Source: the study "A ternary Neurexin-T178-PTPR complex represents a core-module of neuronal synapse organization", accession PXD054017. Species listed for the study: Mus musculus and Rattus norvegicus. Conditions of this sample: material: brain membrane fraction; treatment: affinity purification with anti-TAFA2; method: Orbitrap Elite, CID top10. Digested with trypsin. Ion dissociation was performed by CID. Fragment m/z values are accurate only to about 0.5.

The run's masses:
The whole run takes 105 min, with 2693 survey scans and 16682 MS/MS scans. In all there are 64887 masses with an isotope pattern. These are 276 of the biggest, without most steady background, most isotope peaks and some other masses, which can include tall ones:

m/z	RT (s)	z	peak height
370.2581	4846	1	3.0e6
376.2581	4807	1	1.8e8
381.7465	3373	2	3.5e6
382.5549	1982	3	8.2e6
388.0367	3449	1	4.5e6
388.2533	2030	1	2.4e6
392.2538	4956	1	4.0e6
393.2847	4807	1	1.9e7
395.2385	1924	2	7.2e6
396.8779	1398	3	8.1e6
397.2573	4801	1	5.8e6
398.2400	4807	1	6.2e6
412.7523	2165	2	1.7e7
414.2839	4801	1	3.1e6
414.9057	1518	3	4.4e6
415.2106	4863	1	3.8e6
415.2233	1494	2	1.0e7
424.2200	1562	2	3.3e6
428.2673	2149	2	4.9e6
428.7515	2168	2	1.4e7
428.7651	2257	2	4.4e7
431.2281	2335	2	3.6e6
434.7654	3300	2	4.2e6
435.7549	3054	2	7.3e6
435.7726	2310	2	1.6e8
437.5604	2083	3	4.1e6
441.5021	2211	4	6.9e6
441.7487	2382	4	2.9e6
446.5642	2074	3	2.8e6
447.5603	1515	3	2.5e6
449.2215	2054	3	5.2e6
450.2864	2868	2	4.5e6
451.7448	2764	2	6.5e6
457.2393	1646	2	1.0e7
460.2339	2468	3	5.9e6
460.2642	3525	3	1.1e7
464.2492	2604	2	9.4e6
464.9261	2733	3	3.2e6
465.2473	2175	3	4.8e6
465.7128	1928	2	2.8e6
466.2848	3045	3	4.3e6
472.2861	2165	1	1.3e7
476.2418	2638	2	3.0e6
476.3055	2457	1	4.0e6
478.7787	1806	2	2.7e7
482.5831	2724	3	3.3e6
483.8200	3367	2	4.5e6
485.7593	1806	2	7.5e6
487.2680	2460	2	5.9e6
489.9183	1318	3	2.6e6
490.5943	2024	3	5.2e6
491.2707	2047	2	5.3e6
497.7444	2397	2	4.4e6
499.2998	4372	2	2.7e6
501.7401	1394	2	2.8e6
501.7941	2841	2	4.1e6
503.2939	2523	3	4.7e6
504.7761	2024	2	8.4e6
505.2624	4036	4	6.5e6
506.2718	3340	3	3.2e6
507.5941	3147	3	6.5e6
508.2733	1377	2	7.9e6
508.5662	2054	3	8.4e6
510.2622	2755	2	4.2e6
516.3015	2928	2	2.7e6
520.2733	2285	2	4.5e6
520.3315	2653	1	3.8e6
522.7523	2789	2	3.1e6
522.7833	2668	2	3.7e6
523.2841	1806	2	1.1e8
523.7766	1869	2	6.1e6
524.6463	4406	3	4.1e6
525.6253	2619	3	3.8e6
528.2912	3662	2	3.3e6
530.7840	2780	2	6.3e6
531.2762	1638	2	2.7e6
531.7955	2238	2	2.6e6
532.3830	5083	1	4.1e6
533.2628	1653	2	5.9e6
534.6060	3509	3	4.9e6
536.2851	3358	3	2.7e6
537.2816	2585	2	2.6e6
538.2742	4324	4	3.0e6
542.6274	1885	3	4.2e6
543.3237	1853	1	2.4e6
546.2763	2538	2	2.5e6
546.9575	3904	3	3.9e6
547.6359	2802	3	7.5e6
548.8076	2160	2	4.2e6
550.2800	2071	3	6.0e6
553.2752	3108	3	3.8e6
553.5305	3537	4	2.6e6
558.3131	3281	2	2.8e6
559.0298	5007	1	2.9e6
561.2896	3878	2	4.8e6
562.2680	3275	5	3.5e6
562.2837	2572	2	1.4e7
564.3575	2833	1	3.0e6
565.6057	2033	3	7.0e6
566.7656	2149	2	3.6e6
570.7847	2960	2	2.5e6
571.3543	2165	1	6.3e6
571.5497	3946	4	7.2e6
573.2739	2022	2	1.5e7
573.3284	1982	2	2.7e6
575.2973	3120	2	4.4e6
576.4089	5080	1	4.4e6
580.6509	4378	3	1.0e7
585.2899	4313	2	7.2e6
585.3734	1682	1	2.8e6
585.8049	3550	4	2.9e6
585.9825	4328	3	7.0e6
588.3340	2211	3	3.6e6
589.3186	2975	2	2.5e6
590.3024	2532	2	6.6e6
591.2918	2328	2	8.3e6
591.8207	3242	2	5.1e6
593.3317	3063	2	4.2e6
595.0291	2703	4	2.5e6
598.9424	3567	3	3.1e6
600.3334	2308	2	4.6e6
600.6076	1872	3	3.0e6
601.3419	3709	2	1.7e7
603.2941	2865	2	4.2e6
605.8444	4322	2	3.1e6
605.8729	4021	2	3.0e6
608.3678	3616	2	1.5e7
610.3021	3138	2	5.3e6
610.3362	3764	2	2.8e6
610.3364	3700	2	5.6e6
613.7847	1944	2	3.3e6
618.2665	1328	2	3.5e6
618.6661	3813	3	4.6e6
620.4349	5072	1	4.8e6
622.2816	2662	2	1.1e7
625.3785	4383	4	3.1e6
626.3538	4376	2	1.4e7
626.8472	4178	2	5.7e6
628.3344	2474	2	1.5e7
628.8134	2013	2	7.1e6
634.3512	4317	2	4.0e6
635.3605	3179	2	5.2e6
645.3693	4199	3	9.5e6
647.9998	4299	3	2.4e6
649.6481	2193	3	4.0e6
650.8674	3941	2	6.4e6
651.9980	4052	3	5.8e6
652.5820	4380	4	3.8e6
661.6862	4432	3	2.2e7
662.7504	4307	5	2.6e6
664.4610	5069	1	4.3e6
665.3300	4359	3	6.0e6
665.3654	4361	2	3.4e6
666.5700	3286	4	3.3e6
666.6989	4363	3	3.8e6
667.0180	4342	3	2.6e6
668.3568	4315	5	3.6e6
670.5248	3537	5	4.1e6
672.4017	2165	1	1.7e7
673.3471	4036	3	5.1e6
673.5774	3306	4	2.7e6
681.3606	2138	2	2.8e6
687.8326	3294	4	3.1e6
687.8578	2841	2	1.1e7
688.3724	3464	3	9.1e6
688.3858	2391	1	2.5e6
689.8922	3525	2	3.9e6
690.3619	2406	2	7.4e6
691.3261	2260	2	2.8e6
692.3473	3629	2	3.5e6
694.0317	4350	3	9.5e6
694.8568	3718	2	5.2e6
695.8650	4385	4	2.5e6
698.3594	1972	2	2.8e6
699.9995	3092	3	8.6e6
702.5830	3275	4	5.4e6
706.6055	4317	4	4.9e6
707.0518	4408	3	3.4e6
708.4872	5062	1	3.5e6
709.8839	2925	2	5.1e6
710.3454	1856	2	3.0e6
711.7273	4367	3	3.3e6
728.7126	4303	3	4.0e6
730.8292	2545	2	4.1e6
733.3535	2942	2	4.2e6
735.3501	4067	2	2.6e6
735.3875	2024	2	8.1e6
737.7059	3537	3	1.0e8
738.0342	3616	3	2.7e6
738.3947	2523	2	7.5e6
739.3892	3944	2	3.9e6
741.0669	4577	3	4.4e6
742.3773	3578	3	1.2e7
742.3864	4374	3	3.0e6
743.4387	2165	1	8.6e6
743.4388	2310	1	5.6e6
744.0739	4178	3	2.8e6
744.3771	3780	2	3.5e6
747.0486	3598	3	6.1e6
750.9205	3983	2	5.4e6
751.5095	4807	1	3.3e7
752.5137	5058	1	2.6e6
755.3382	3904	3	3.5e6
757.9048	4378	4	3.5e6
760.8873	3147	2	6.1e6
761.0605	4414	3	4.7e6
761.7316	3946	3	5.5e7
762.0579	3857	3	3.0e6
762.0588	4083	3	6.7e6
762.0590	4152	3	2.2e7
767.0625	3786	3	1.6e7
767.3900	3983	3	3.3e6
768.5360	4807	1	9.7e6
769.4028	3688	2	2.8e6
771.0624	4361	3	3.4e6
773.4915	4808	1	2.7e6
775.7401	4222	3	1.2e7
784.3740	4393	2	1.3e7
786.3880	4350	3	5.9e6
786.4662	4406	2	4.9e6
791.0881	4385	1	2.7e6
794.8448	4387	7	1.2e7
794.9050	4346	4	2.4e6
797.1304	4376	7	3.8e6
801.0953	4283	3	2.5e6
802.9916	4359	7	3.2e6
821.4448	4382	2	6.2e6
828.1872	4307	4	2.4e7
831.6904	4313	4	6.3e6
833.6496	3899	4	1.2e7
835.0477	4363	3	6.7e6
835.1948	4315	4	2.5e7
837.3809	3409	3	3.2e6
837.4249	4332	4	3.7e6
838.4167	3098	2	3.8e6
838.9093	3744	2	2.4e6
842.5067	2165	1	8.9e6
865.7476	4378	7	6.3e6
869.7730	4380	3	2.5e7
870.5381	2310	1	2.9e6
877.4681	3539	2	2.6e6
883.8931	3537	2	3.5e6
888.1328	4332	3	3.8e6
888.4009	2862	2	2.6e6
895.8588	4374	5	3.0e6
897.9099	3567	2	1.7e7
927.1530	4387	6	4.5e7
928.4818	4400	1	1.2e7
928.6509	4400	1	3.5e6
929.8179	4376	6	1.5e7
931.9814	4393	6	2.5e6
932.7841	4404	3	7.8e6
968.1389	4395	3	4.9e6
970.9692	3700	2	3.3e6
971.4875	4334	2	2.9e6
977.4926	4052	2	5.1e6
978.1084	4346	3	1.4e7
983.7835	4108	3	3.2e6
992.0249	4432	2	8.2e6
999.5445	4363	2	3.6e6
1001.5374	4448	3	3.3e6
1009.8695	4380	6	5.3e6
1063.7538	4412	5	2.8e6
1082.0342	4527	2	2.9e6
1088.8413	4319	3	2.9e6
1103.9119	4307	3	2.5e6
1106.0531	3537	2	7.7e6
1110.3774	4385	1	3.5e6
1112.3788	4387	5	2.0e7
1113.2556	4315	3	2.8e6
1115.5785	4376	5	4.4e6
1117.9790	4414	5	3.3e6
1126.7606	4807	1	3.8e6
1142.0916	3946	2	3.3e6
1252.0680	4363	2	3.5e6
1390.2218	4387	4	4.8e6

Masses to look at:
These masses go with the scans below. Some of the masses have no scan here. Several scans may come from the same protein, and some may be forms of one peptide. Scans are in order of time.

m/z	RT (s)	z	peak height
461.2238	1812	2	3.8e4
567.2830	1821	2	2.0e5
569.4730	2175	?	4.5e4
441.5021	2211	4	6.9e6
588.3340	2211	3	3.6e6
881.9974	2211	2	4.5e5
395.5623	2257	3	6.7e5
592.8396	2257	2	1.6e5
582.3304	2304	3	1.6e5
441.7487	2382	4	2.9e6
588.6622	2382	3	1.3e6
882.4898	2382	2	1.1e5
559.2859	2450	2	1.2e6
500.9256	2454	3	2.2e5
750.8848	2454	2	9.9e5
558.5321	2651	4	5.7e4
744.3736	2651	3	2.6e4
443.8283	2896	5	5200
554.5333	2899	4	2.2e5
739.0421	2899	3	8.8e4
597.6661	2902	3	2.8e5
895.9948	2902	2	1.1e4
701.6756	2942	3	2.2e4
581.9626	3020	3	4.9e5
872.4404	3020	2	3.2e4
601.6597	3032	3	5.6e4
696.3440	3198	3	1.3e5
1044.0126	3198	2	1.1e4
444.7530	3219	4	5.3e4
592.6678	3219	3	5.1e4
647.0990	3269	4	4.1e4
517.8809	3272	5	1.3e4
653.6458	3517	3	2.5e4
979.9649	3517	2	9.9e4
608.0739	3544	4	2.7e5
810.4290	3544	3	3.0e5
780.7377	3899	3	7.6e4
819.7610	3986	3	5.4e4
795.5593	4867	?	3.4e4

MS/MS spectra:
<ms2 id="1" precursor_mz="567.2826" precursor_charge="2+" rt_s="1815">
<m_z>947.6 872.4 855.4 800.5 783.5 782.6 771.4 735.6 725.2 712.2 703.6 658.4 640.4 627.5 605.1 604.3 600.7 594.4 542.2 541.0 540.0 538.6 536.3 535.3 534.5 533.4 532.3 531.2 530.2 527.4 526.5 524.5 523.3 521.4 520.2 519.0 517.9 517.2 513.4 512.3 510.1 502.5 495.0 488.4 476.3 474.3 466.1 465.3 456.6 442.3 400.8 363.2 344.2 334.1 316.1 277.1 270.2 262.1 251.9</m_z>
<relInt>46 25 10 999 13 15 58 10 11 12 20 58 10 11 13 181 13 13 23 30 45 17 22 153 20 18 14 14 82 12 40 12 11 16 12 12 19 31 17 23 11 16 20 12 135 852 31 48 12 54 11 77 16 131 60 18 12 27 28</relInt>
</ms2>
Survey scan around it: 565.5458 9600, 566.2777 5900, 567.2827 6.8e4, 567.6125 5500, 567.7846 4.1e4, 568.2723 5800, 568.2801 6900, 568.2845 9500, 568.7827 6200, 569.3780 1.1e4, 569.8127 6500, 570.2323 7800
ID: GEM(ox)PVQLTSR (very high)
Protein: Ankyrin repeat domain-containing protein 40 (Ankrd40, Q5SUE8)
Annotation:
262.1 → y2
316.1 → b3-18
334.1 → b3
363.2 → y3
465.3 → y8-18^2+
474.3 → y8^2+
476.3 → y4
512.3 → b5-18
530.2 → b5
531.2 → b5 13C
604.3 → y5
658.4 → b6
771.4 → b7
800.5 → y7
872.4 → b8
947.6 → y8

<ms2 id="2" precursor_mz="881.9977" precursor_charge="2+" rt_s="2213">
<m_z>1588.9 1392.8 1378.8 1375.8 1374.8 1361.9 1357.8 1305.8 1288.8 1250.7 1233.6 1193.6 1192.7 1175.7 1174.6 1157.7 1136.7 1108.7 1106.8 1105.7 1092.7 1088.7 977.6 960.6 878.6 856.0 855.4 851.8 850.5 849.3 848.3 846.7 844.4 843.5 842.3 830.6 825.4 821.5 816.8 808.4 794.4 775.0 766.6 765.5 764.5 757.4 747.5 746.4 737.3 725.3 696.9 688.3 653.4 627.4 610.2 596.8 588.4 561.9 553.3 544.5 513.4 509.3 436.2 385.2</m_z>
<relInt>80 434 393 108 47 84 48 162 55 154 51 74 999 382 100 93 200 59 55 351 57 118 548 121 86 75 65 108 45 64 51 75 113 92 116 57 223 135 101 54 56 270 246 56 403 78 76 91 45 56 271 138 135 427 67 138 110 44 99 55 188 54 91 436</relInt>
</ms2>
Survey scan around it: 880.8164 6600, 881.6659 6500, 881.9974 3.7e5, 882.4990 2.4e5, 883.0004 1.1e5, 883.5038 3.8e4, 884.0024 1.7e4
ID: LTGVSISQVNHNKPLR (very high)
Protein: Flotillin-1 (Flot1, O08917)
Annotation:
385.2 → y3
513.4 → y4
553.3 → b6-18
596.8 → y10^2+
627.4 → y5
653.4 → y11^2+
696.9 → y12^2+
746.4 → y6-18 or y13^2+
764.5 → y6
765.5 → y6 13C
775.0 → y14^2+
825.4 → y15^2+
878.6 → y7
960.6 → y8-17
977.6 → y8
1105.7 → y9
1106.8 → y9 13C
1136.7 → b11
1174.6 → y10-18
1192.7 → y10
1193.6 → y10 13C
1233.6 → b12-17
1250.7 → b12
1288.8 → y11-17
1305.8 → y11
1374.8 → y12-18
1375.8 → y12-17
1378.8 → b13
1392.8 → y12
1588.9 → b15

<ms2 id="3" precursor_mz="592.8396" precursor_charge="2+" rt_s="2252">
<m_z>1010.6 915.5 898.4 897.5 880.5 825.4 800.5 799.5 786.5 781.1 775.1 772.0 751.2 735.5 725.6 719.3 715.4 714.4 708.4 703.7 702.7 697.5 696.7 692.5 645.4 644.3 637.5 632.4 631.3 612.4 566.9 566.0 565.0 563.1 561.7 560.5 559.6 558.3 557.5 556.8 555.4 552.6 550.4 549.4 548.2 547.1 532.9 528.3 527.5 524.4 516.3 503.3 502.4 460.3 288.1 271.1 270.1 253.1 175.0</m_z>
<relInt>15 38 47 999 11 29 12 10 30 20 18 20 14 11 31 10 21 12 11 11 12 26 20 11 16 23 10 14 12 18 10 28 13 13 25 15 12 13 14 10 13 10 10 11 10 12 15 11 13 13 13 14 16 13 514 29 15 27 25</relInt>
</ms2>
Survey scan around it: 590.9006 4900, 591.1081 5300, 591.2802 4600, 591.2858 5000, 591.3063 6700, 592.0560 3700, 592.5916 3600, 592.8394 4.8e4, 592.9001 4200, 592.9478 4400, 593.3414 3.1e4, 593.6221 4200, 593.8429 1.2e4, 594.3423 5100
ID: LREAAALGDIR (very high)
Protein: Ankyrin repeat domain-containing protein 40 (Ankrd40, Q5SUE8)
Annotation:
175.0 → y1
253.1 → b2-17
288.1 → y2
644.3 → y6
715.4 → y7
725.6 → b7
786.5 → y8
897.5 → b9
915.5 → y9

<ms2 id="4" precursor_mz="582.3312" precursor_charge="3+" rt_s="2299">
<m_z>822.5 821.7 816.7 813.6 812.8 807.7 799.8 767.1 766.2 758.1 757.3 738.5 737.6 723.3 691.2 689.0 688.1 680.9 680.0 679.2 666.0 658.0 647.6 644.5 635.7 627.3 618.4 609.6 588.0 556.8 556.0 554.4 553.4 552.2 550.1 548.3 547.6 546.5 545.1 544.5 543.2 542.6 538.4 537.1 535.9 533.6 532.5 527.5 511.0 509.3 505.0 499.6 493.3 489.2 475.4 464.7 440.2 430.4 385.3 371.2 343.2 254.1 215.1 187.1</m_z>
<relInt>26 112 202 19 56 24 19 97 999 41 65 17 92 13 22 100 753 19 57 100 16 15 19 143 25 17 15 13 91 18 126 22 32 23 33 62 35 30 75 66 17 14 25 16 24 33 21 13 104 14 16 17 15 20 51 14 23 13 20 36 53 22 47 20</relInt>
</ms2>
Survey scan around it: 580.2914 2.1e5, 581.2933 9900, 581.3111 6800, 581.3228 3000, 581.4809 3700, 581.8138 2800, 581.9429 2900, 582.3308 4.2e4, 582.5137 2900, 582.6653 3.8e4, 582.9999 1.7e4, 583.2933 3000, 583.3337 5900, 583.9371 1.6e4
ID: no reliable match

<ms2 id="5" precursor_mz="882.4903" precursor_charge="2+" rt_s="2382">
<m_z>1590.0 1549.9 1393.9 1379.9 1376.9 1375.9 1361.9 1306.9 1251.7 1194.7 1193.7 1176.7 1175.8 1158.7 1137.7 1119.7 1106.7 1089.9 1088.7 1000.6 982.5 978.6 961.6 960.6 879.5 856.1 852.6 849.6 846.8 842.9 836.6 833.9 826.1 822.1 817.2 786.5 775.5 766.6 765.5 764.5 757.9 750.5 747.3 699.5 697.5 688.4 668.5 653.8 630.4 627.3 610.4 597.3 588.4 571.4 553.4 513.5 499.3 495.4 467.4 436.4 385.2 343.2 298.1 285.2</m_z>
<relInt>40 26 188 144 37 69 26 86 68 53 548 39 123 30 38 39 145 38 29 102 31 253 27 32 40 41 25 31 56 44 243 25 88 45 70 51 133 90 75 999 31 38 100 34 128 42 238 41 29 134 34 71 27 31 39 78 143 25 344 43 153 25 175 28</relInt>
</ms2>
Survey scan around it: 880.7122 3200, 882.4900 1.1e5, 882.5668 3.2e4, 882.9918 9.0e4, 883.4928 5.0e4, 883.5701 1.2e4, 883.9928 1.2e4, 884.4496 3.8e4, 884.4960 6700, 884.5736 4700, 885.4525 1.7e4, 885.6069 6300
Compared with scan 2, the neutral mass is about 0.99 Da heavier. Recurring here: scan 2's y3, y4, y5 and y6.
ID: LTGVSISQVN(deam)HNKPLR (very high)
Protein: Flotillin-1 (Flot1, O08917)
Annotation:
343.2 → a4
385.2 → y3
495.4 → y4-18
513.5 → y4
553.4 → b6-18
571.4 → b6
588.4 → y10-18^2+
597.3 → y10^2+
610.4 → y5-17
627.3 → y5
630.4 → a7
697.5 → y12^2+
747.3 → y13^2+
764.5 → y6
765.5 → y6 13C
766.6 → y14-18^2+
775.5 → y14^2+
786.5 → b8
826.1 → y15^2+
879.5 → y7
960.6 → y8-18
978.6 → y8
982.5 → b10-18
1000.6 → b10
1088.7 → y9-18
1106.7 → y9
1119.7 → b11-18
1137.7 → b11
1175.8 → y10-18
1193.7 → y10
1194.7 → y10 13C
1251.7 → b12
1306.9 → y11
1361.9 → b13-18
1375.9 → y12-18
1379.9 → b13
1393.9 → y12
1549.9 → y14
1590.0 → b15

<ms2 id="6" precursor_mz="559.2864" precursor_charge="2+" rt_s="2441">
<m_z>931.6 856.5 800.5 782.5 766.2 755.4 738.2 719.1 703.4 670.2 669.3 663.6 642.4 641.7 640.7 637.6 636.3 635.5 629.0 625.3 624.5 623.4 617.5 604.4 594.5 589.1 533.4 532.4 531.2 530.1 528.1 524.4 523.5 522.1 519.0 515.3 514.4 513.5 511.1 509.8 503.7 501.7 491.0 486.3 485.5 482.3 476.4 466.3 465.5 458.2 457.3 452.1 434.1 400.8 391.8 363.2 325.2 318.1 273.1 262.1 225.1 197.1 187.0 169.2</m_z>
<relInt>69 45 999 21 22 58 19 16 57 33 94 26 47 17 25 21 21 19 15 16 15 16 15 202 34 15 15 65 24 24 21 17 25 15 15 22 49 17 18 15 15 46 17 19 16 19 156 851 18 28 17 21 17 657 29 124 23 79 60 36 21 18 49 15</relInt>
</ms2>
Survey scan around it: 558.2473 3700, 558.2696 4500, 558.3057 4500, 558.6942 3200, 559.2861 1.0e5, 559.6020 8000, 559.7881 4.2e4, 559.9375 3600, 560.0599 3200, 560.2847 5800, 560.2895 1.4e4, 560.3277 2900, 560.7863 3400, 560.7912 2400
Relative to scan 1, this peptide measures about 15.99 Da lighter. Shared peaks include that scan's y2, y3, y4, y5 and y7. Moved by the same mass: scan 1's b3 to 318.1, b5 to 514.4, b6 to 642.4, b7 to 755.4, b8 to 856.5.
ID: GEMPVQLTSR (very high)
Protein: Ankyrin repeat domain-containing protein 40 (Ankrd40, Q5SUE8)
Annotation:
187.0 → b2
262.1 → y2
318.1 → b3
363.2 → y3
400.8 → y7^2+
466.3 → y8^2+
476.4 → y4
514.4 → b5
515.3 → b5 13C
604.4 → y5
642.4 → b6
703.4 → y6
755.4 → b7
782.5 → y7-18
800.5 → y7
856.5 → b8
931.6 → y8

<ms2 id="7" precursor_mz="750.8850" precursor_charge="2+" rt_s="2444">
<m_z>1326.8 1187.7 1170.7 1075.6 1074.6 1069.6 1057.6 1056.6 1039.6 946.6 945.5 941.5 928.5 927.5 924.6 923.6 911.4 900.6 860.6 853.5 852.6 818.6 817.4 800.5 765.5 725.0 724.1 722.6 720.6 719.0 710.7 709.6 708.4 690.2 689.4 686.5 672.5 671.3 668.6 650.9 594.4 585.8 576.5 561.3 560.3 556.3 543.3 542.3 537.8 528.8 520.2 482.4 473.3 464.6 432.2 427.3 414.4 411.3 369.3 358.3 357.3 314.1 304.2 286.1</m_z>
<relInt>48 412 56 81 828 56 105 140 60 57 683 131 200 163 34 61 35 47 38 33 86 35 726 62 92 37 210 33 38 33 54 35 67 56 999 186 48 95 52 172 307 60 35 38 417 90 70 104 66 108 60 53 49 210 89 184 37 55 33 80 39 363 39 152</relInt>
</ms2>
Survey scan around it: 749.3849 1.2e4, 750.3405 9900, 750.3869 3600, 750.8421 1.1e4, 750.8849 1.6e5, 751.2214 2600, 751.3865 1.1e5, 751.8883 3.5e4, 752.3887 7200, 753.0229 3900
ID: (ac)-SALLEQKEQQER (very high)
Protein: Ankyrin repeat domain-containing protein 40 (Ankrd40, Q5SUE8)
Annotation:
286.1 → y2-18 or a3
304.2 → y2
314.1 → b3
427.3 → b4
432.2 → y3
473.3 → y7^2+
528.8 → y8-18^2+
537.8 → y8^2+
542.3 → y4-18
556.3 → b5
560.3 → y4
561.3 → y4 13C
594.4 → y9^2+
650.9 → y10^2+
671.3 → y5-18
672.5 → y5-18 13C
686.5 → y11^2+
689.4 → y5
690.2 → y5 13C
817.4 → y6
818.6 → y6 13C
923.6 → b8-18
927.5 → y7-18
928.5 → y7-17
941.5 → b8
945.5 → y7
946.6 → y7 13C
1056.6 → y8-18
1069.6 → b9
1074.6 → y8
1075.6 → y8 13C
1170.7 → y9-17
1187.7 → y9
1326.8 → b11

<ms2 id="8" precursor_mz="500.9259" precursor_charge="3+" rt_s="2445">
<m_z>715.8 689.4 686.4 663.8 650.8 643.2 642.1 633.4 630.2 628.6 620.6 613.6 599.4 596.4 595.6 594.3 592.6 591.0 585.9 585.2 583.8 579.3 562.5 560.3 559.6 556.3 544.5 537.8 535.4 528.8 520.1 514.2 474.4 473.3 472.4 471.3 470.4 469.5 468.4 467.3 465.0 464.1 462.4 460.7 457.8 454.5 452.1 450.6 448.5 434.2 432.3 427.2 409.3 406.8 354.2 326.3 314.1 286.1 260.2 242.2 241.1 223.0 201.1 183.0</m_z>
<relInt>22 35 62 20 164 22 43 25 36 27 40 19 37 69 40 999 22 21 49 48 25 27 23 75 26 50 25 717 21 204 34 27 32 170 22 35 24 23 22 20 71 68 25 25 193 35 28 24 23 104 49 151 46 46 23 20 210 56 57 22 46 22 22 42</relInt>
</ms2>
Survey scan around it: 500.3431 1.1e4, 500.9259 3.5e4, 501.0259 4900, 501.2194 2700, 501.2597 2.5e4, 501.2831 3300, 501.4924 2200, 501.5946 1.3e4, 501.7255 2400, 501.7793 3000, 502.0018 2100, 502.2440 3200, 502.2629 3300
Same neutral mass as scan 7, at another charge and at about the same time. Recurring here: that scan's b4, b5, y4, y5, y7^2+, y8^2+, y9^2+ and y10^2+.
ID: (ac)-SALLEQKEQQER (very high)
Protein: Ankyrin repeat domain-containing protein 40 (Ankrd40, Q5SUE8)
Annotation:
183.0 → b2-18
201.1 → b2
314.1 → b3
427.2 → b4
434.2 → y10^3+
457.8 → y11^3+
473.3 → y7^2+
528.8 → y8-18^2+
537.8 → y8^2+
556.3 → b5
560.3 → y4
594.3 → y9^2+
650.8 → y10^2+
689.4 → y5

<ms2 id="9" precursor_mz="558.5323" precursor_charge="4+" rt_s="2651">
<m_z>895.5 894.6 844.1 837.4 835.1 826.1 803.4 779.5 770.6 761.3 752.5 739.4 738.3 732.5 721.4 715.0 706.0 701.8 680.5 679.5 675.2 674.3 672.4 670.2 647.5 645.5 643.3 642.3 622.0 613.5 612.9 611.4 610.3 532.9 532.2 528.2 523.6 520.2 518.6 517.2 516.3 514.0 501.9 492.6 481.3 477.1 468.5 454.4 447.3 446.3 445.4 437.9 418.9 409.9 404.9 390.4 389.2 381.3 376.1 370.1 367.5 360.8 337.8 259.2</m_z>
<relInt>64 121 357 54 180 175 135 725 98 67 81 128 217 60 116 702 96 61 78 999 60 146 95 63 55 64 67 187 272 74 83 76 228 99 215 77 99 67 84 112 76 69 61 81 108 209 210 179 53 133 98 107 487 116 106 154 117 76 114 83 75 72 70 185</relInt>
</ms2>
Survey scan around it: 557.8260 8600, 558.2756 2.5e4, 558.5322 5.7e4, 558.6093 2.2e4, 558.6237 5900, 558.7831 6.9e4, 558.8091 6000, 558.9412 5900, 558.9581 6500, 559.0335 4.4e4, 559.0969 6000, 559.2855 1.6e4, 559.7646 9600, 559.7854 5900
ID: KIM(ox)GVEEADEEEEIPQLKK (very high)
Protein: Ankyrin repeat domain-containing protein 40 (Ankrd40, Q5SUE8)
Annotation:
337.8 → b6^2+
389.2 → b3
437.9 → b8^2+
446.3 → b4
447.3 → b4 13C
516.3 → y4
528.2 → b5-17
613.5 → y5
622.0 → y10^2+
674.3 → b6
675.2 → b6 13C
679.5 → y11^2+
715.0 → y12^2+
779.5 → y13^2+
803.4 → b7
844.1 → y14^2+

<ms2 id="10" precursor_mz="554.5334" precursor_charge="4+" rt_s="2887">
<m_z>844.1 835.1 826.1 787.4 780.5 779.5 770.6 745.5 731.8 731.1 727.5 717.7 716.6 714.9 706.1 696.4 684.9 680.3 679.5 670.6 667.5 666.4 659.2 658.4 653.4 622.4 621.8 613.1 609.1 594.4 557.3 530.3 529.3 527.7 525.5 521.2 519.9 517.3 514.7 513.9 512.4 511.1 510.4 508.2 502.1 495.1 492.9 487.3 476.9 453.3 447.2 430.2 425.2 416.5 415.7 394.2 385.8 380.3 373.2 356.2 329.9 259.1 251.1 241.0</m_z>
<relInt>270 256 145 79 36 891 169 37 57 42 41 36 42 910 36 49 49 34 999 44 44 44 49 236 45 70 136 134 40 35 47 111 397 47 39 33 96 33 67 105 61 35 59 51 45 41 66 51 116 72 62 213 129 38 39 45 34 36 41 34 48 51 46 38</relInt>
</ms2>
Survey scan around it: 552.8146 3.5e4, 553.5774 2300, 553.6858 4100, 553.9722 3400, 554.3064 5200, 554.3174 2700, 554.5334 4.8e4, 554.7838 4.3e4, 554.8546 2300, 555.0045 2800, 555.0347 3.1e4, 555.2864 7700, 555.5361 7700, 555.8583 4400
Against scan 9, the neutral mass is about 16.00 Da lighter. Shared peaks include scan 9's y10^2+, y11^2+, y12^2+, y13^2+ and y14^2+. Moved by the same mass: scan 9's b3 to 373.2, b4 to 430.2, b6 to 658.4, b7 to 787.4.
ID: KIMGVEEADEEEEIPQLKK (very high)
Protein: Ankyrin repeat domain-containing protein 40 (Ankrd40, Q5SUE8)
Annotation:
373.2 → b3
430.2 → b4
476.9 → y12^3+
519.9 → y13^3+
529.3 → b5
530.3 → b5 13C
613.1 → y10-18^2+ or y5
621.8 → y10^2+
658.4 → b6
679.5 → y11^2+
714.9 → y12^2+
779.5 → y13^2+
787.4 → b7
835.1 → y14-18^2+
844.1 → y14^2+

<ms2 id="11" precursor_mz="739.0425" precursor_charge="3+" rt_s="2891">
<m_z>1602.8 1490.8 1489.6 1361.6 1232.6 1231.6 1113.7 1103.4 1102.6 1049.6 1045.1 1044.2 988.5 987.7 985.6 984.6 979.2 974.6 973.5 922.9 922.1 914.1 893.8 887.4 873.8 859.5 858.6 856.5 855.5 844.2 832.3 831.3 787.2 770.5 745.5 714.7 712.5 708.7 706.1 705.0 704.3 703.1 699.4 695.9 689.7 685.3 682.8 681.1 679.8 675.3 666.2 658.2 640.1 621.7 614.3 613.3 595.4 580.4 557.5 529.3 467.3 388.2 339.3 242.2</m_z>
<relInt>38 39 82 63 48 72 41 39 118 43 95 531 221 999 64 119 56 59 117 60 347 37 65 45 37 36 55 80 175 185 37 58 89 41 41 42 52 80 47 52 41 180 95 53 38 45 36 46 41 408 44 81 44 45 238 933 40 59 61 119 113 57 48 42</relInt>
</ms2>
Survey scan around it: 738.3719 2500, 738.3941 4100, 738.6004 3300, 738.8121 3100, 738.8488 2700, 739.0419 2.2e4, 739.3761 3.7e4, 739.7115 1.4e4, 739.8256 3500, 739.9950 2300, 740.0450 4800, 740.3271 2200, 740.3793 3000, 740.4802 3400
The same neutral mass as scan 10, in a different charge state and at about the same time. The peaks in common include scan 10's b5, b6, b7 and y14^2+.
ID: KIMGVEEADEEEEIPQLKK (very high)
Protein: Ankyrin repeat domain-containing protein 40 (Ankrd40, Q5SUE8)
Annotation:
242.2 → b2
388.2 → y3
529.3 → b5
557.5 → y9^2+
595.4 → y5-18
613.3 → y5
614.3 → y5 13C
658.2 → b6
681.1 → b12^2+
745.5 → b13^2+
787.2 → b7
844.2 → y14^2+
855.5 → y7
856.5 → y7 13C
858.6 → b8
859.5 → b8 13C
893.8 → y15^2+
922.1 → y16^2+
973.5 → b9
974.6 → b9 13C
984.6 → y8
985.6 → y8 13C
987.7 → y17^2+
1044.2 → y18^2+
1102.6 → b10
1103.4 → b10 13C
1113.7 → y9
1231.6 → b11
1232.6 → b11 13C
1489.6 → b13
1490.8 → b13 13C
1602.8 → b14

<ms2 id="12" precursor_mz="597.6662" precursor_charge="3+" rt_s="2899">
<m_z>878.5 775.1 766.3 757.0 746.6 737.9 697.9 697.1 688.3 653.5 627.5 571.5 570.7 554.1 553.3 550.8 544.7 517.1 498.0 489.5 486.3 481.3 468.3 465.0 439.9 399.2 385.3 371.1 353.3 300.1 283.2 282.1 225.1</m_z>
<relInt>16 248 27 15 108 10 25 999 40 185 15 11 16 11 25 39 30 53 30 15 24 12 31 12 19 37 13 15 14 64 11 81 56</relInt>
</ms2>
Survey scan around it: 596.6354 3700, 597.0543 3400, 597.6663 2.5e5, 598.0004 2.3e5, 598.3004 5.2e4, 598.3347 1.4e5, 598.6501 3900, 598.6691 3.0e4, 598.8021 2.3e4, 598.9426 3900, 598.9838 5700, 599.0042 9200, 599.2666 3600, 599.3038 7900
Compared with scan 2, this peptide measures about 28.00 Da heavier. Shared peaks include that scan's y11^2+, y12^2+ and y14^2+.
ID: (fo)-LTGVSISQVNHNKPLR (high)
Protein: Flotillin-1 (Flot1, O08917)
Annotation:
225.1 → b2-18
282.1 → b3-18
300.1 → b3
399.2 → b4
468.3 → b5-18
486.3 → b5
498.0 → y13^3+
517.1 → y14^3+
550.8 → y15^3+
553.3 → y9^2+
653.5 → y11^2+
697.1 → y12^2+
746.6 → y13^2+
775.1 → y14^2+

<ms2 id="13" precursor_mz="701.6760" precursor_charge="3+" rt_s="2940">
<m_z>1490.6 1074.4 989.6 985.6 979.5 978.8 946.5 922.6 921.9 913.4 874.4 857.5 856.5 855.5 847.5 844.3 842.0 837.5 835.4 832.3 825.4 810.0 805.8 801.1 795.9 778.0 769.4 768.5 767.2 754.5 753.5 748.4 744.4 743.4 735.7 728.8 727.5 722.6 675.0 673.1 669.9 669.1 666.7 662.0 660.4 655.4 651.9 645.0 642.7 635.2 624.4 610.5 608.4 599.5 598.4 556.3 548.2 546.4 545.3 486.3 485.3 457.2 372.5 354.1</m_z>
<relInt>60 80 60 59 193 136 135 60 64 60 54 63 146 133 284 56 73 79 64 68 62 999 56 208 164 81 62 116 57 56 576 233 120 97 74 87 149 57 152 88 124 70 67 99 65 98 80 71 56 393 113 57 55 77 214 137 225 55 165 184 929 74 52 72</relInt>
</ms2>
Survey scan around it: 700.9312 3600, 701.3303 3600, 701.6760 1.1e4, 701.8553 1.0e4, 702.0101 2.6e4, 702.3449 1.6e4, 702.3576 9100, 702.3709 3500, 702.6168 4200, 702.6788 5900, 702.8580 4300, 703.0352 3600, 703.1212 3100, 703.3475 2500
ID: KIM(ox)GVEEADEEEEIPQLK (very high)
Protein: Ankyrin repeat domain-containing protein 40 (Ankrd40, Q5SUE8)
Annotation:
485.3 → y4
486.3 → y4 13C
545.3 → b5
546.4 → b5 13C
598.4 → y5
599.5 → y5 13C
624.4 → b11^2+
727.5 → y6
744.4 → b13-18^2+
753.5 → b13^2+
801.1 → b14-18^2+
810.0 → b14^2+
856.5 → y7
857.5 → y7 13C
874.4 → b8
913.4 → b16-18^2+
978.8 → b17^2+ or y17-18^2+
985.6 → y8
989.6 → b9

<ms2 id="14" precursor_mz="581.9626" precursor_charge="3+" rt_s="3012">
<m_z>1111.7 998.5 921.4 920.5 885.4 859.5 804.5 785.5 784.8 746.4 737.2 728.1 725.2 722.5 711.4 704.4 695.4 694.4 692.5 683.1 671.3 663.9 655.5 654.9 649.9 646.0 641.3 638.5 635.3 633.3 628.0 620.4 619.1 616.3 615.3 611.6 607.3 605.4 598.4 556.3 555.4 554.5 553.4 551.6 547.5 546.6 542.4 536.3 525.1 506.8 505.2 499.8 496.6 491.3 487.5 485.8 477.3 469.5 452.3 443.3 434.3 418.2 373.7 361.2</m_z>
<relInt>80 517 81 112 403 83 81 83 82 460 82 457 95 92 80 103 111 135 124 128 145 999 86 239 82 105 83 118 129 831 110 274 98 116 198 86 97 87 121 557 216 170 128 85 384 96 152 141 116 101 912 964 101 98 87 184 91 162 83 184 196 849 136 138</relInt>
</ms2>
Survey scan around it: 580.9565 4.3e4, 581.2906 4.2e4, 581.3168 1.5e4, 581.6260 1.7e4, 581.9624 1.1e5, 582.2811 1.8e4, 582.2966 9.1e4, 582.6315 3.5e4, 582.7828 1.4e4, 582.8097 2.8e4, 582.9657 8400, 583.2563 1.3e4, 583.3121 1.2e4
ID: NHGQVVSYLLQSGADR (very high)
Protein: Ankyrin repeat domain-containing protein 40 (Ankrd40, Q5SUE8)
Annotation:
361.2 → y3
373.7 → y7^2+
418.2 → y4
434.3 → b8-18^2+
443.3 → b8^2+
499.8 → b9^2+
505.2 → y5
536.3 → b5
547.5 → b10-18^2+
555.4 → y10^2+
556.3 → b10^2+
607.3 → a6
615.3 → y6-18
620.4 → b11^2+
633.3 → y6
635.3 → b6
663.9 → b12^2+
692.5 → b13^2+
694.4 → a7
728.1 → b14^2+
746.4 → y7
785.5 → b15^2+
859.5 → y8
885.4 → b8
998.5 → b9
1111.7 → b10

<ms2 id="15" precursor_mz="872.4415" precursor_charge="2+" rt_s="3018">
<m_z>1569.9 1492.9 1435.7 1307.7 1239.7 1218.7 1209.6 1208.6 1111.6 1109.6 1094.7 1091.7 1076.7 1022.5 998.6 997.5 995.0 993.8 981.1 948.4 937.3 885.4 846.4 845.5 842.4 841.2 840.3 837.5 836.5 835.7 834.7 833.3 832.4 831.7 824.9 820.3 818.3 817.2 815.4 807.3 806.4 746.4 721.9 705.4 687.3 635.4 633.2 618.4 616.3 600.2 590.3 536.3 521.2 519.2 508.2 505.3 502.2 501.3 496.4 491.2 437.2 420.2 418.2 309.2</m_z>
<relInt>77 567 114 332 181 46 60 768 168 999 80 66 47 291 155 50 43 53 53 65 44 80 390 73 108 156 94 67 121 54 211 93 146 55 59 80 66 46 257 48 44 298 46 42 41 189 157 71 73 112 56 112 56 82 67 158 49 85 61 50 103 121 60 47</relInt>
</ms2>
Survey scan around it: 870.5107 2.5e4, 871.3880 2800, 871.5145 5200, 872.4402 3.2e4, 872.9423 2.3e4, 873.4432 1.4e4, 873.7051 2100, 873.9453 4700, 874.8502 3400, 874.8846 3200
The same neutral mass as scan 14, in a different charge state and at about the same time. Recurring here: scan 14's b6, b8, b9, b10, y4, y5, y6 and y7.
ID: NHGQVVSYLLQSGADR (very high)
Protein: Ankyrin repeat domain-containing protein 40 (Ankrd40, Q5SUE8)
Annotation:
309.2 → b3
418.2 → y4
420.2 → b4-17
437.2 → b4
505.3 → y5
508.2 → a5
519.2 → b5-17
536.3 → b5
616.3 → y6-17
618.4 → b6-17
633.2 → y6
635.4 → b6
705.4 → b7-17
746.4 → y7
806.4 → y15-18^2+
815.4 → y15^2+
885.4 → b8
998.6 → b9
1022.5 → y9
1091.7 → y10-18
1094.7 → b10-17
1109.6 → y10
1111.6 → b10
1208.6 → y11
1209.6 → y11 13C
1239.7 → b11
1307.7 → y12
1435.7 → y13
1492.9 → y14
1569.9 → b15

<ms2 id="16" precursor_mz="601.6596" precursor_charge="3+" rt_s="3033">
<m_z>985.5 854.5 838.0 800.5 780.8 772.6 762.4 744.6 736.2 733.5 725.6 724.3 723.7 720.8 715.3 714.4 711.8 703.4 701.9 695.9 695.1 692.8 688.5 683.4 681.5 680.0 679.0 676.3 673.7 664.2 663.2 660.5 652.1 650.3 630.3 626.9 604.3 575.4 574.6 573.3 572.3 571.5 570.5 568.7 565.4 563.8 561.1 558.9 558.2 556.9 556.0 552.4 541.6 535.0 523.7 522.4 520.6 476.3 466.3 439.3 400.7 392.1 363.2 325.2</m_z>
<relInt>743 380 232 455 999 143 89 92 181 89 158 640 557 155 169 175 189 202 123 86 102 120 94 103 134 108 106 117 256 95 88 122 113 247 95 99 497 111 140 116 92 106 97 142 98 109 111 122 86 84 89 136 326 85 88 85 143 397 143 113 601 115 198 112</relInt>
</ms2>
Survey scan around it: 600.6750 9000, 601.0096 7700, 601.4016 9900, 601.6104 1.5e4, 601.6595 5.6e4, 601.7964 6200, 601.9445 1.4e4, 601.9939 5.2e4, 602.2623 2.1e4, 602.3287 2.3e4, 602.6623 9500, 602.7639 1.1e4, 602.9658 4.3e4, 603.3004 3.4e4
Compared with scan 6, the neutral mass is about 685.40 Da heavier. The peaks in common include scan 6's y3, y4, y5, y6, y7, y7^2+ and y8^2+.
ID: EILTTKGEMPVQLTSR (very high)
Protein: Ankyrin repeat domain-containing protein 40 (Ankrd40, Q5SUE8)
Annotation:
363.2 → y3
400.7 → y7^2+
466.3 → y8^2+
476.3 → y4
604.3 → y5
673.7 → y12^2+
703.4 → y6
720.8 → b13^2+
724.3 → y13^2+
780.8 → y14^2+
800.5 → y7
854.5 → b8-18
985.5 → b9-18

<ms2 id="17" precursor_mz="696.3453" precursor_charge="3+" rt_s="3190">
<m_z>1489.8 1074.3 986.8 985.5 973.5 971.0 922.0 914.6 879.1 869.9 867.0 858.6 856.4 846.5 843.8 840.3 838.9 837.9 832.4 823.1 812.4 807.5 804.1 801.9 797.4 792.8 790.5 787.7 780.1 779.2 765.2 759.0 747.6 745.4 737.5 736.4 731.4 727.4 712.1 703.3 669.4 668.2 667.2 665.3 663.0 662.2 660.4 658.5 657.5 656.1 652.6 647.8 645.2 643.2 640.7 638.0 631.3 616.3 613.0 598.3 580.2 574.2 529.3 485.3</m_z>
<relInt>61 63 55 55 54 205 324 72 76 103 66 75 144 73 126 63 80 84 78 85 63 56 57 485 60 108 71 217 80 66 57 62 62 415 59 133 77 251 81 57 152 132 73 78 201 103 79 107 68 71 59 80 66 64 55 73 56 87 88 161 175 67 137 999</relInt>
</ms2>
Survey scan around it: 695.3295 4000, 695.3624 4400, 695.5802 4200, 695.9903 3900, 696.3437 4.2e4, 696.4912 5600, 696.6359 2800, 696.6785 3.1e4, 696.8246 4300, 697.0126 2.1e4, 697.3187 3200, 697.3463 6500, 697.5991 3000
Compared with scan 13, the neutral mass is about 15.99 Da lighter. Shared peaks include scan 13's y4, y5, y6, y7 and y8. Shifted by that mass, divided by the ion's charge: scan 13's b5 to 529.3, b9 to 973.5, b11^2+ to 616.3, b13^2+ to 745.4, b14^2+ to 801.9.
ID: KIMGVEEADEEEEIPQLK (very high)
Protein: Ankyrin repeat domain-containing protein 40 (Ankrd40, Q5SUE8)
Annotation:
485.3 → y4
529.3 → b5
598.3 → y5
616.3 → b11^2+
727.4 → y6
736.4 → b13-18^2+
745.4 → b13^2+
780.1 → y13^2+
792.8 → b14-18^2+
801.9 → b14^2+
840.3 → b8-18
856.4 → y7
971.0 → b17^2+ or y17-18^2+
973.5 → b9
985.5 → y8

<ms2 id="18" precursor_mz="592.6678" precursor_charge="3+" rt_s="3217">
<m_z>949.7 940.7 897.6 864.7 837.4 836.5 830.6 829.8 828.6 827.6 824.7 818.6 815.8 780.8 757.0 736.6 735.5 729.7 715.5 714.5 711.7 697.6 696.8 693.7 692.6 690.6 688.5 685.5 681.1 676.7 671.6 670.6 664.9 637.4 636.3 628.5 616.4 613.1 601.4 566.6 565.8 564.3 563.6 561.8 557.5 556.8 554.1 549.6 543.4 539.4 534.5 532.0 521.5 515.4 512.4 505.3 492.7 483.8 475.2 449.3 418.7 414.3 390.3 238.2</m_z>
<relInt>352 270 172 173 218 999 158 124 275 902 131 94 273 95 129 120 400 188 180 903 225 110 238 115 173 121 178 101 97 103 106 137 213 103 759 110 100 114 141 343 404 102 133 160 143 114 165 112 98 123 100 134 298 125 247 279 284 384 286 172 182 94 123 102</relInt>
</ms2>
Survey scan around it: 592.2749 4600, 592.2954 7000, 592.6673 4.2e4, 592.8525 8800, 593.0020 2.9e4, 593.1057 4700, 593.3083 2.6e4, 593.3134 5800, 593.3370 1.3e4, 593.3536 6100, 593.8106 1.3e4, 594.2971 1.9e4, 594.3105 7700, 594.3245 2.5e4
ID: LRETTIIITVMDKDK (very high)
Protein: Synaptotagmin-7 (Syt7, A0A498WGM0)
Annotation:
390.3 → y3
414.3 → b7^2+
418.7 → y7^2+
505.3 → y4
521.5 → b9^2+
532.0 → y9^2+
601.4 → b5
636.3 → y5
637.4 → y5 13C
714.5 → b6
715.5 → b6 13C
735.5 → y6
736.6 → y6 13C
815.8 → b14^2+
827.6 → b7
828.6 → b7 13C
836.5 → y7
837.4 → y7 13C
940.7 → b8
949.7 → y8

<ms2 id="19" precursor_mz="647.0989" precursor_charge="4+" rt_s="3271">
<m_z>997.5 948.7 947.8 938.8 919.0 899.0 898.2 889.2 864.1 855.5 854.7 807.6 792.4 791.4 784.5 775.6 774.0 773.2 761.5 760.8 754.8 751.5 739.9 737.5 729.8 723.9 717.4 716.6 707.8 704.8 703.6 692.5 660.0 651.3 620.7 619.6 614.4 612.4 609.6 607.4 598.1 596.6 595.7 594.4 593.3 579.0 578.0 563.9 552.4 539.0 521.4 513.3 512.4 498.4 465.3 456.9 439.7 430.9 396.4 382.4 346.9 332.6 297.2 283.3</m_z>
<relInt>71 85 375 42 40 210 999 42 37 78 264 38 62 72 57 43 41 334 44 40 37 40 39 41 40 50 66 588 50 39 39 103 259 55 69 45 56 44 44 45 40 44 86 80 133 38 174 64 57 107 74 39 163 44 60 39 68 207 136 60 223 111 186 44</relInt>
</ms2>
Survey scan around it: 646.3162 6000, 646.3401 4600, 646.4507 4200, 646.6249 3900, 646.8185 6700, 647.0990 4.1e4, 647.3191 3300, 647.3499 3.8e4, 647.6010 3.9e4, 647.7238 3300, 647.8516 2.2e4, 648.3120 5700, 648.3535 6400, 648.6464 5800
ID: RNHGQVVSYLLQSGADREILTTK (very high)
Protein: Ankyrin repeat domain-containing protein 40 (Ankrd40, Q5SUE8)
Annotation:
297.2 → b5^2+
346.9 → b6^2+
396.4 → b7^2+
430.9 → y7^2+ or b8-18^2+
465.3 → b4
578.0 → b10^2+
593.3 → b5
595.7 → y11^2+
660.0 → y12^2+
692.5 → b6
716.6 → y13^2+
773.2 → y14^2+
791.4 → b7
854.7 → y15^2+ or b16-18^2+
898.2 → y16^2+
947.8 → y17^2+

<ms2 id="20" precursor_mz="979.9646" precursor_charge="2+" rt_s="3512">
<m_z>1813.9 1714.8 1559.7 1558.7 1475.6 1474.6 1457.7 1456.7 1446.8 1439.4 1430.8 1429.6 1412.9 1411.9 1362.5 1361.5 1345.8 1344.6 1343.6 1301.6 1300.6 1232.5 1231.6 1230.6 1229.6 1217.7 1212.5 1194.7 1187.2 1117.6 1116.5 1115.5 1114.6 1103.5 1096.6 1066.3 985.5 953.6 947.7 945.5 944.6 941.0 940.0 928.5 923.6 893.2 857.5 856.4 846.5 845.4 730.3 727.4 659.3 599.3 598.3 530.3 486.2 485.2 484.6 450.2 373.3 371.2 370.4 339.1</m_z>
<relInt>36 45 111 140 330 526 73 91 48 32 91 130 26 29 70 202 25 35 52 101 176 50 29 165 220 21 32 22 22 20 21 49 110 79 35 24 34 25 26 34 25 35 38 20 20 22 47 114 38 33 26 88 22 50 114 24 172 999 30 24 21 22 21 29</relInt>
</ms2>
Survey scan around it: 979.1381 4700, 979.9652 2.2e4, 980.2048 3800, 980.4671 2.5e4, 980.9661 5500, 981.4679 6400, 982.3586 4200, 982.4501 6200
Relative to scan 17, this peptide measures about 128.10 Da lighter. The peaks in common include that scan's y4, y5, y6, y7 and y8. Shifted by that mass: scan 17's b9 to 845.4 (b8 here).
ID: IMGVEEADEEEEIPQLK (very high)
Protein: Ankyrin repeat domain-containing protein 40 (Ankrd40, Q5SUE8)
Annotation:
371.2 → y3-17
373.3 → a4
485.2 → y4
486.2 → y4 13C
530.3 → b5
598.3 → y5
599.3 → y5 13C
659.3 → b6
727.4 → y6
730.3 → b7
845.4 → b8
856.4 → y7
857.5 → y7 13C
985.5 → y8
1096.6 → y9-18
1103.5 → b10
1114.6 → y9
1115.5 → y9 13C
1212.5 → y10-17
1229.6 → y10
1230.6 → y10 13C
1232.5 → b11
1300.6 → y11
1301.6 → y11 13C
1343.6 → b12-18
1344.6 → b12-18 13C
1361.5 → b12
1362.5 → b12 13C
1429.6 → y12
1430.8 → y12 13C
1456.7 → b13-18
1457.7 → b13-18 13C
1474.6 → b13
1475.6 → b13 13C
1558.7 → y13
1559.7 → y13 13C
1714.8 → y15

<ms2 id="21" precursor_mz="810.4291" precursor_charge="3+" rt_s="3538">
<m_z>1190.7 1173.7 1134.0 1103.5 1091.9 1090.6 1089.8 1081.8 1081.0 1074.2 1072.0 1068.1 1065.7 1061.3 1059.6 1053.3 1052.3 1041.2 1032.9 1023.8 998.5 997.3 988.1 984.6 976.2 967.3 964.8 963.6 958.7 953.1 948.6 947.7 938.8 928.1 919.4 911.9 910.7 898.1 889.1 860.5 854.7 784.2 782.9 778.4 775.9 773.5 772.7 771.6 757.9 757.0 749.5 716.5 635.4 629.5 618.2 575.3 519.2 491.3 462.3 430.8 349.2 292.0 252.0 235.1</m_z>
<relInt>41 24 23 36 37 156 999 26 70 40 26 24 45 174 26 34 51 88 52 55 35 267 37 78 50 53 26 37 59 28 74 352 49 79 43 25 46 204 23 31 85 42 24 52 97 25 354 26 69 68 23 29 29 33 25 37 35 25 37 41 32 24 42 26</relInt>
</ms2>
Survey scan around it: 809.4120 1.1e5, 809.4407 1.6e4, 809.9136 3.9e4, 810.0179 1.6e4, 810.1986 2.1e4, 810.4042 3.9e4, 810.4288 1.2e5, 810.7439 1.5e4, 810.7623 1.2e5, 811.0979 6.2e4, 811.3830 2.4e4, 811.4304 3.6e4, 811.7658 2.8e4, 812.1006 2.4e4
Relative to scan 19, the neutral mass is about 156.10 Da lighter. Recurring here: scan 19's y13^2+, y16^2+ and y17^2+. Moved by the same mass: that scan's b7 to 635.4 (b6 here).
ID: NHGQVVSYLLQSGADREILTTK (very high)
Protein: Ankyrin repeat domain-containing protein 40 (Ankrd40, Q5SUE8)
Annotation:
235.1 → b2-17
252.0 → b2
349.2 → y3
462.3 → y4
519.2 → b5-17
575.3 → y5
635.4 → b6
716.5 → y13^2+
772.7 → y21^3+ or y14^2+
854.7 → y15^2+ or b16-18^2+
860.5 → y7
898.1 → y16^2+
928.1 → b17^2+
947.7 → y17^2+
984.6 → b18^2+
997.3 → y18^2+
1041.2 → b19^2+
1061.3 → y19^2+
1089.8 → y20^2+
1103.5 → y10
1190.7 → y11

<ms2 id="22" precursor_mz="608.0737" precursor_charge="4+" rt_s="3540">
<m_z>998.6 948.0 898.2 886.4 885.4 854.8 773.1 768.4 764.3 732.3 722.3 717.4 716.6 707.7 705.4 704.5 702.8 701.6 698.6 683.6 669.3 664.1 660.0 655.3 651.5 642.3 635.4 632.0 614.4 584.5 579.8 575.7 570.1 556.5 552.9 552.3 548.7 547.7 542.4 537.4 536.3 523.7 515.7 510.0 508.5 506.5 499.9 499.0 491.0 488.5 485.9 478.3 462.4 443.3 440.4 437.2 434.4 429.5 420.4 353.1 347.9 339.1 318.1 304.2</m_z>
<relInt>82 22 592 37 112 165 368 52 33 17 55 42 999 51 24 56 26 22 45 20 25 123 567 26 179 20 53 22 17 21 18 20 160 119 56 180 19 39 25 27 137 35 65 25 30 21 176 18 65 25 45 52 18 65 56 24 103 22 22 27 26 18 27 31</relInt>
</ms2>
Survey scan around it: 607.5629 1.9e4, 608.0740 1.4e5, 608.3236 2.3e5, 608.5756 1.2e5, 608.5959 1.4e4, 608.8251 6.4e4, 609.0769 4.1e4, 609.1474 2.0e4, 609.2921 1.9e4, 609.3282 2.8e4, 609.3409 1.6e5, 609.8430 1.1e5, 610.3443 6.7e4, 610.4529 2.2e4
Same neutral mass as scan 21, at another charge and at about the same time. Shared peaks include that scan's b6, y13^2+ and y16^2+.
ID: NHGQVVSYLLQSGADREILTTK (very high)
Protein: Ankyrin repeat domain-containing protein 40 (Ankrd40, Q5SUE8)
Annotation:
434.4 → b8-18^2+ or y12-18^3+
437.2 → b4
499.9 → b9^2+
536.3 → b5
537.4 → b5 13C
552.3 → y10^2+
556.5 → b10^2+
570.1 → y15^3+ or b16-18^3+
635.4 → b6
660.0 → y12^2+
664.1 → b12^2+
704.5 → y6
716.6 → y13^2+
722.3 → b7
773.1 → y14^2+
854.8 → y15^2+ or b16-18^2+
885.4 → b8
886.4 → b8 13C
898.2 → y16^2+
998.6 → b9

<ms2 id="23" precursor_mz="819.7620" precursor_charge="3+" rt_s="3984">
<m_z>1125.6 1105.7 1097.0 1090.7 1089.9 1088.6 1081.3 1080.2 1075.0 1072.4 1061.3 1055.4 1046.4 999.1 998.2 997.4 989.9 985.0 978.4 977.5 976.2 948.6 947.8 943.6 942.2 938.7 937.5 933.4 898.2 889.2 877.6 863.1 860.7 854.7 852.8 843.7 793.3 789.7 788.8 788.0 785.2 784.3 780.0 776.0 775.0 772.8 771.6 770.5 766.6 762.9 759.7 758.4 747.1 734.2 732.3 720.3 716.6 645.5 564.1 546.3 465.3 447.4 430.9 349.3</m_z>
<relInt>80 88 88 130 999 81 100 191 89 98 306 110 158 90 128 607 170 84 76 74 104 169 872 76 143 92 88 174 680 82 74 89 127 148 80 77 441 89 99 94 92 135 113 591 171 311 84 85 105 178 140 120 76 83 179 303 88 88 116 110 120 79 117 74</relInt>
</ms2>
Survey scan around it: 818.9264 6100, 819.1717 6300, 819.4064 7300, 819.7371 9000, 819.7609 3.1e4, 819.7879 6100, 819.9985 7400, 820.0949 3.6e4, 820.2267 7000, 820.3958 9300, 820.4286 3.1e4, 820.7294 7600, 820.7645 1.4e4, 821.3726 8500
Against scan 22, the neutral mass is about 28.00 Da heavier. Recurring here: that scan's y13^2+ and y16^2+. Shifted by that mass: that scan's b4 to 465.3.
ID: (fo)-NHGQVVSYLLQSGADREILTTK (high)
Protein: Ankyrin repeat domain-containing protein 40 (Ankrd40, Q5SUE8)
Annotation:
349.3 → y3
430.9 → y7^2+
447.4 → b4-18
465.3 → b4
546.3 → b5-18
564.1 → b5 or y15-18^3+
716.6 → y13^2+
732.3 → b7-18
772.8 → y14^2+ or y21^3+
854.7 → y15^2+
860.7 → y7
877.6 → b16^2+
898.2 → y16^2+
942.2 → b17^2+
947.8 → y17^2+
997.4 → y18^2+
1046.4 → y9
1055.4 → b19^2+
1061.3 → y19^2+
1089.9 → y20^2+
1105.7 → b20^2+

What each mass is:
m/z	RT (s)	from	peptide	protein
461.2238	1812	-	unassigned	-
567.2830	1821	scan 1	GEM(ox)PVQLTSR	Ankrd40
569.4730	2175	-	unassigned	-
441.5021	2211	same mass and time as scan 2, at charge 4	LTGVSISQVNHNKPLR	Flot1
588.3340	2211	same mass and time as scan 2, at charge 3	LTGVSISQVNHNKPLR	Flot1
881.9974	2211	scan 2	LTGVSISQVNHNKPLR	Flot1
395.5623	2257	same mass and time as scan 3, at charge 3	LREAAALGDIR	Ankrd40
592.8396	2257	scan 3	LREAAALGDIR	Ankrd40
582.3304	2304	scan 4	unassigned	-
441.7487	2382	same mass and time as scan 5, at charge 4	LTGVSISQVN(deam)HNKPLR	Flot1
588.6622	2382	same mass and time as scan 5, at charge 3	LTGVSISQVN(deam)HNKPLR	Flot1
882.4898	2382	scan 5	LTGVSISQVN(deam)HNKPLR	Flot1
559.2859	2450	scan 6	GEMPVQLTSR	Ankrd40
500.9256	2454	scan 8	(ac)-SALLEQKEQQER	Ankrd40
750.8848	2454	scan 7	(ac)-SALLEQKEQQER	Ankrd40
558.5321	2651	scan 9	KIM(ox)GVEEADEEEEIPQLKK	Ankrd40
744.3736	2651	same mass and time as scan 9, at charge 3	KIM(ox)GVEEADEEEEIPQLKK	Ankrd40
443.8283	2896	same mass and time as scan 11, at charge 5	KIMGVEEADEEEEIPQLKK	Ankrd40
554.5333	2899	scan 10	KIMGVEEADEEEEIPQLKK	Ankrd40
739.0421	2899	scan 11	KIMGVEEADEEEEIPQLKK	Ankrd40
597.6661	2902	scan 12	(fo)-LTGVSISQVNHNKPLR	Flot1
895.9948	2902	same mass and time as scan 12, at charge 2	(fo)-LTGVSISQVNHNKPLR	Flot1
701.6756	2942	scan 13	KIM(ox)GVEEADEEEEIPQLK	Ankrd40
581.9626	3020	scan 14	NHGQVVSYLLQSGADR	Ankrd40
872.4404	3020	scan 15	NHGQVVSYLLQSGADR	Ankrd40
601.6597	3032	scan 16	EILTTKGEMPVQLTSR	Ankrd40
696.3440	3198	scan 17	KIMGVEEADEEEEIPQLK	Ankrd40
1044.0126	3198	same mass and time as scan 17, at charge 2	KIMGVEEADEEEEIPQLK	Ankrd40
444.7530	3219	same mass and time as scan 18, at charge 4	LRETTIIITVMDKDK	Syt7
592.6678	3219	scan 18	LRETTIIITVMDKDK	Syt7
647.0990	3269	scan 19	RNHGQVVSYLLQSGADREILTTK	Ankrd40
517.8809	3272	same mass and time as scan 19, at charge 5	RNHGQVVSYLLQSGADREILTTK	Ankrd40
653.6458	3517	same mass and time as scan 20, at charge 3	IMGVEEADEEEEIPQLK	Ankrd40
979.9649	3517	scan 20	IMGVEEADEEEEIPQLK	Ankrd40
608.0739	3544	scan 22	NHGQVVSYLLQSGADREILTTK	Ankrd40
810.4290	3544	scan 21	NHGQVVSYLLQSGADREILTTK	Ankrd40
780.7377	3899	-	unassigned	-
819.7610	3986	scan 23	(fo)-NHGQVVSYLLQSGADREILTTK	Ankrd40
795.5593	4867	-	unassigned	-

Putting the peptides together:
- Scans 1, 3, 6, 7, 8, 9, 10, 11, 13, 14, 15, 16, 17, 19, 20, 21, 22 and 23: 10 peptides of Ankyrin repeat domain-containing protein 40 (Ankrd40, Q5SUE8). These scans cover residues 2-24, 54-86 and 91-109 of its 363 residues.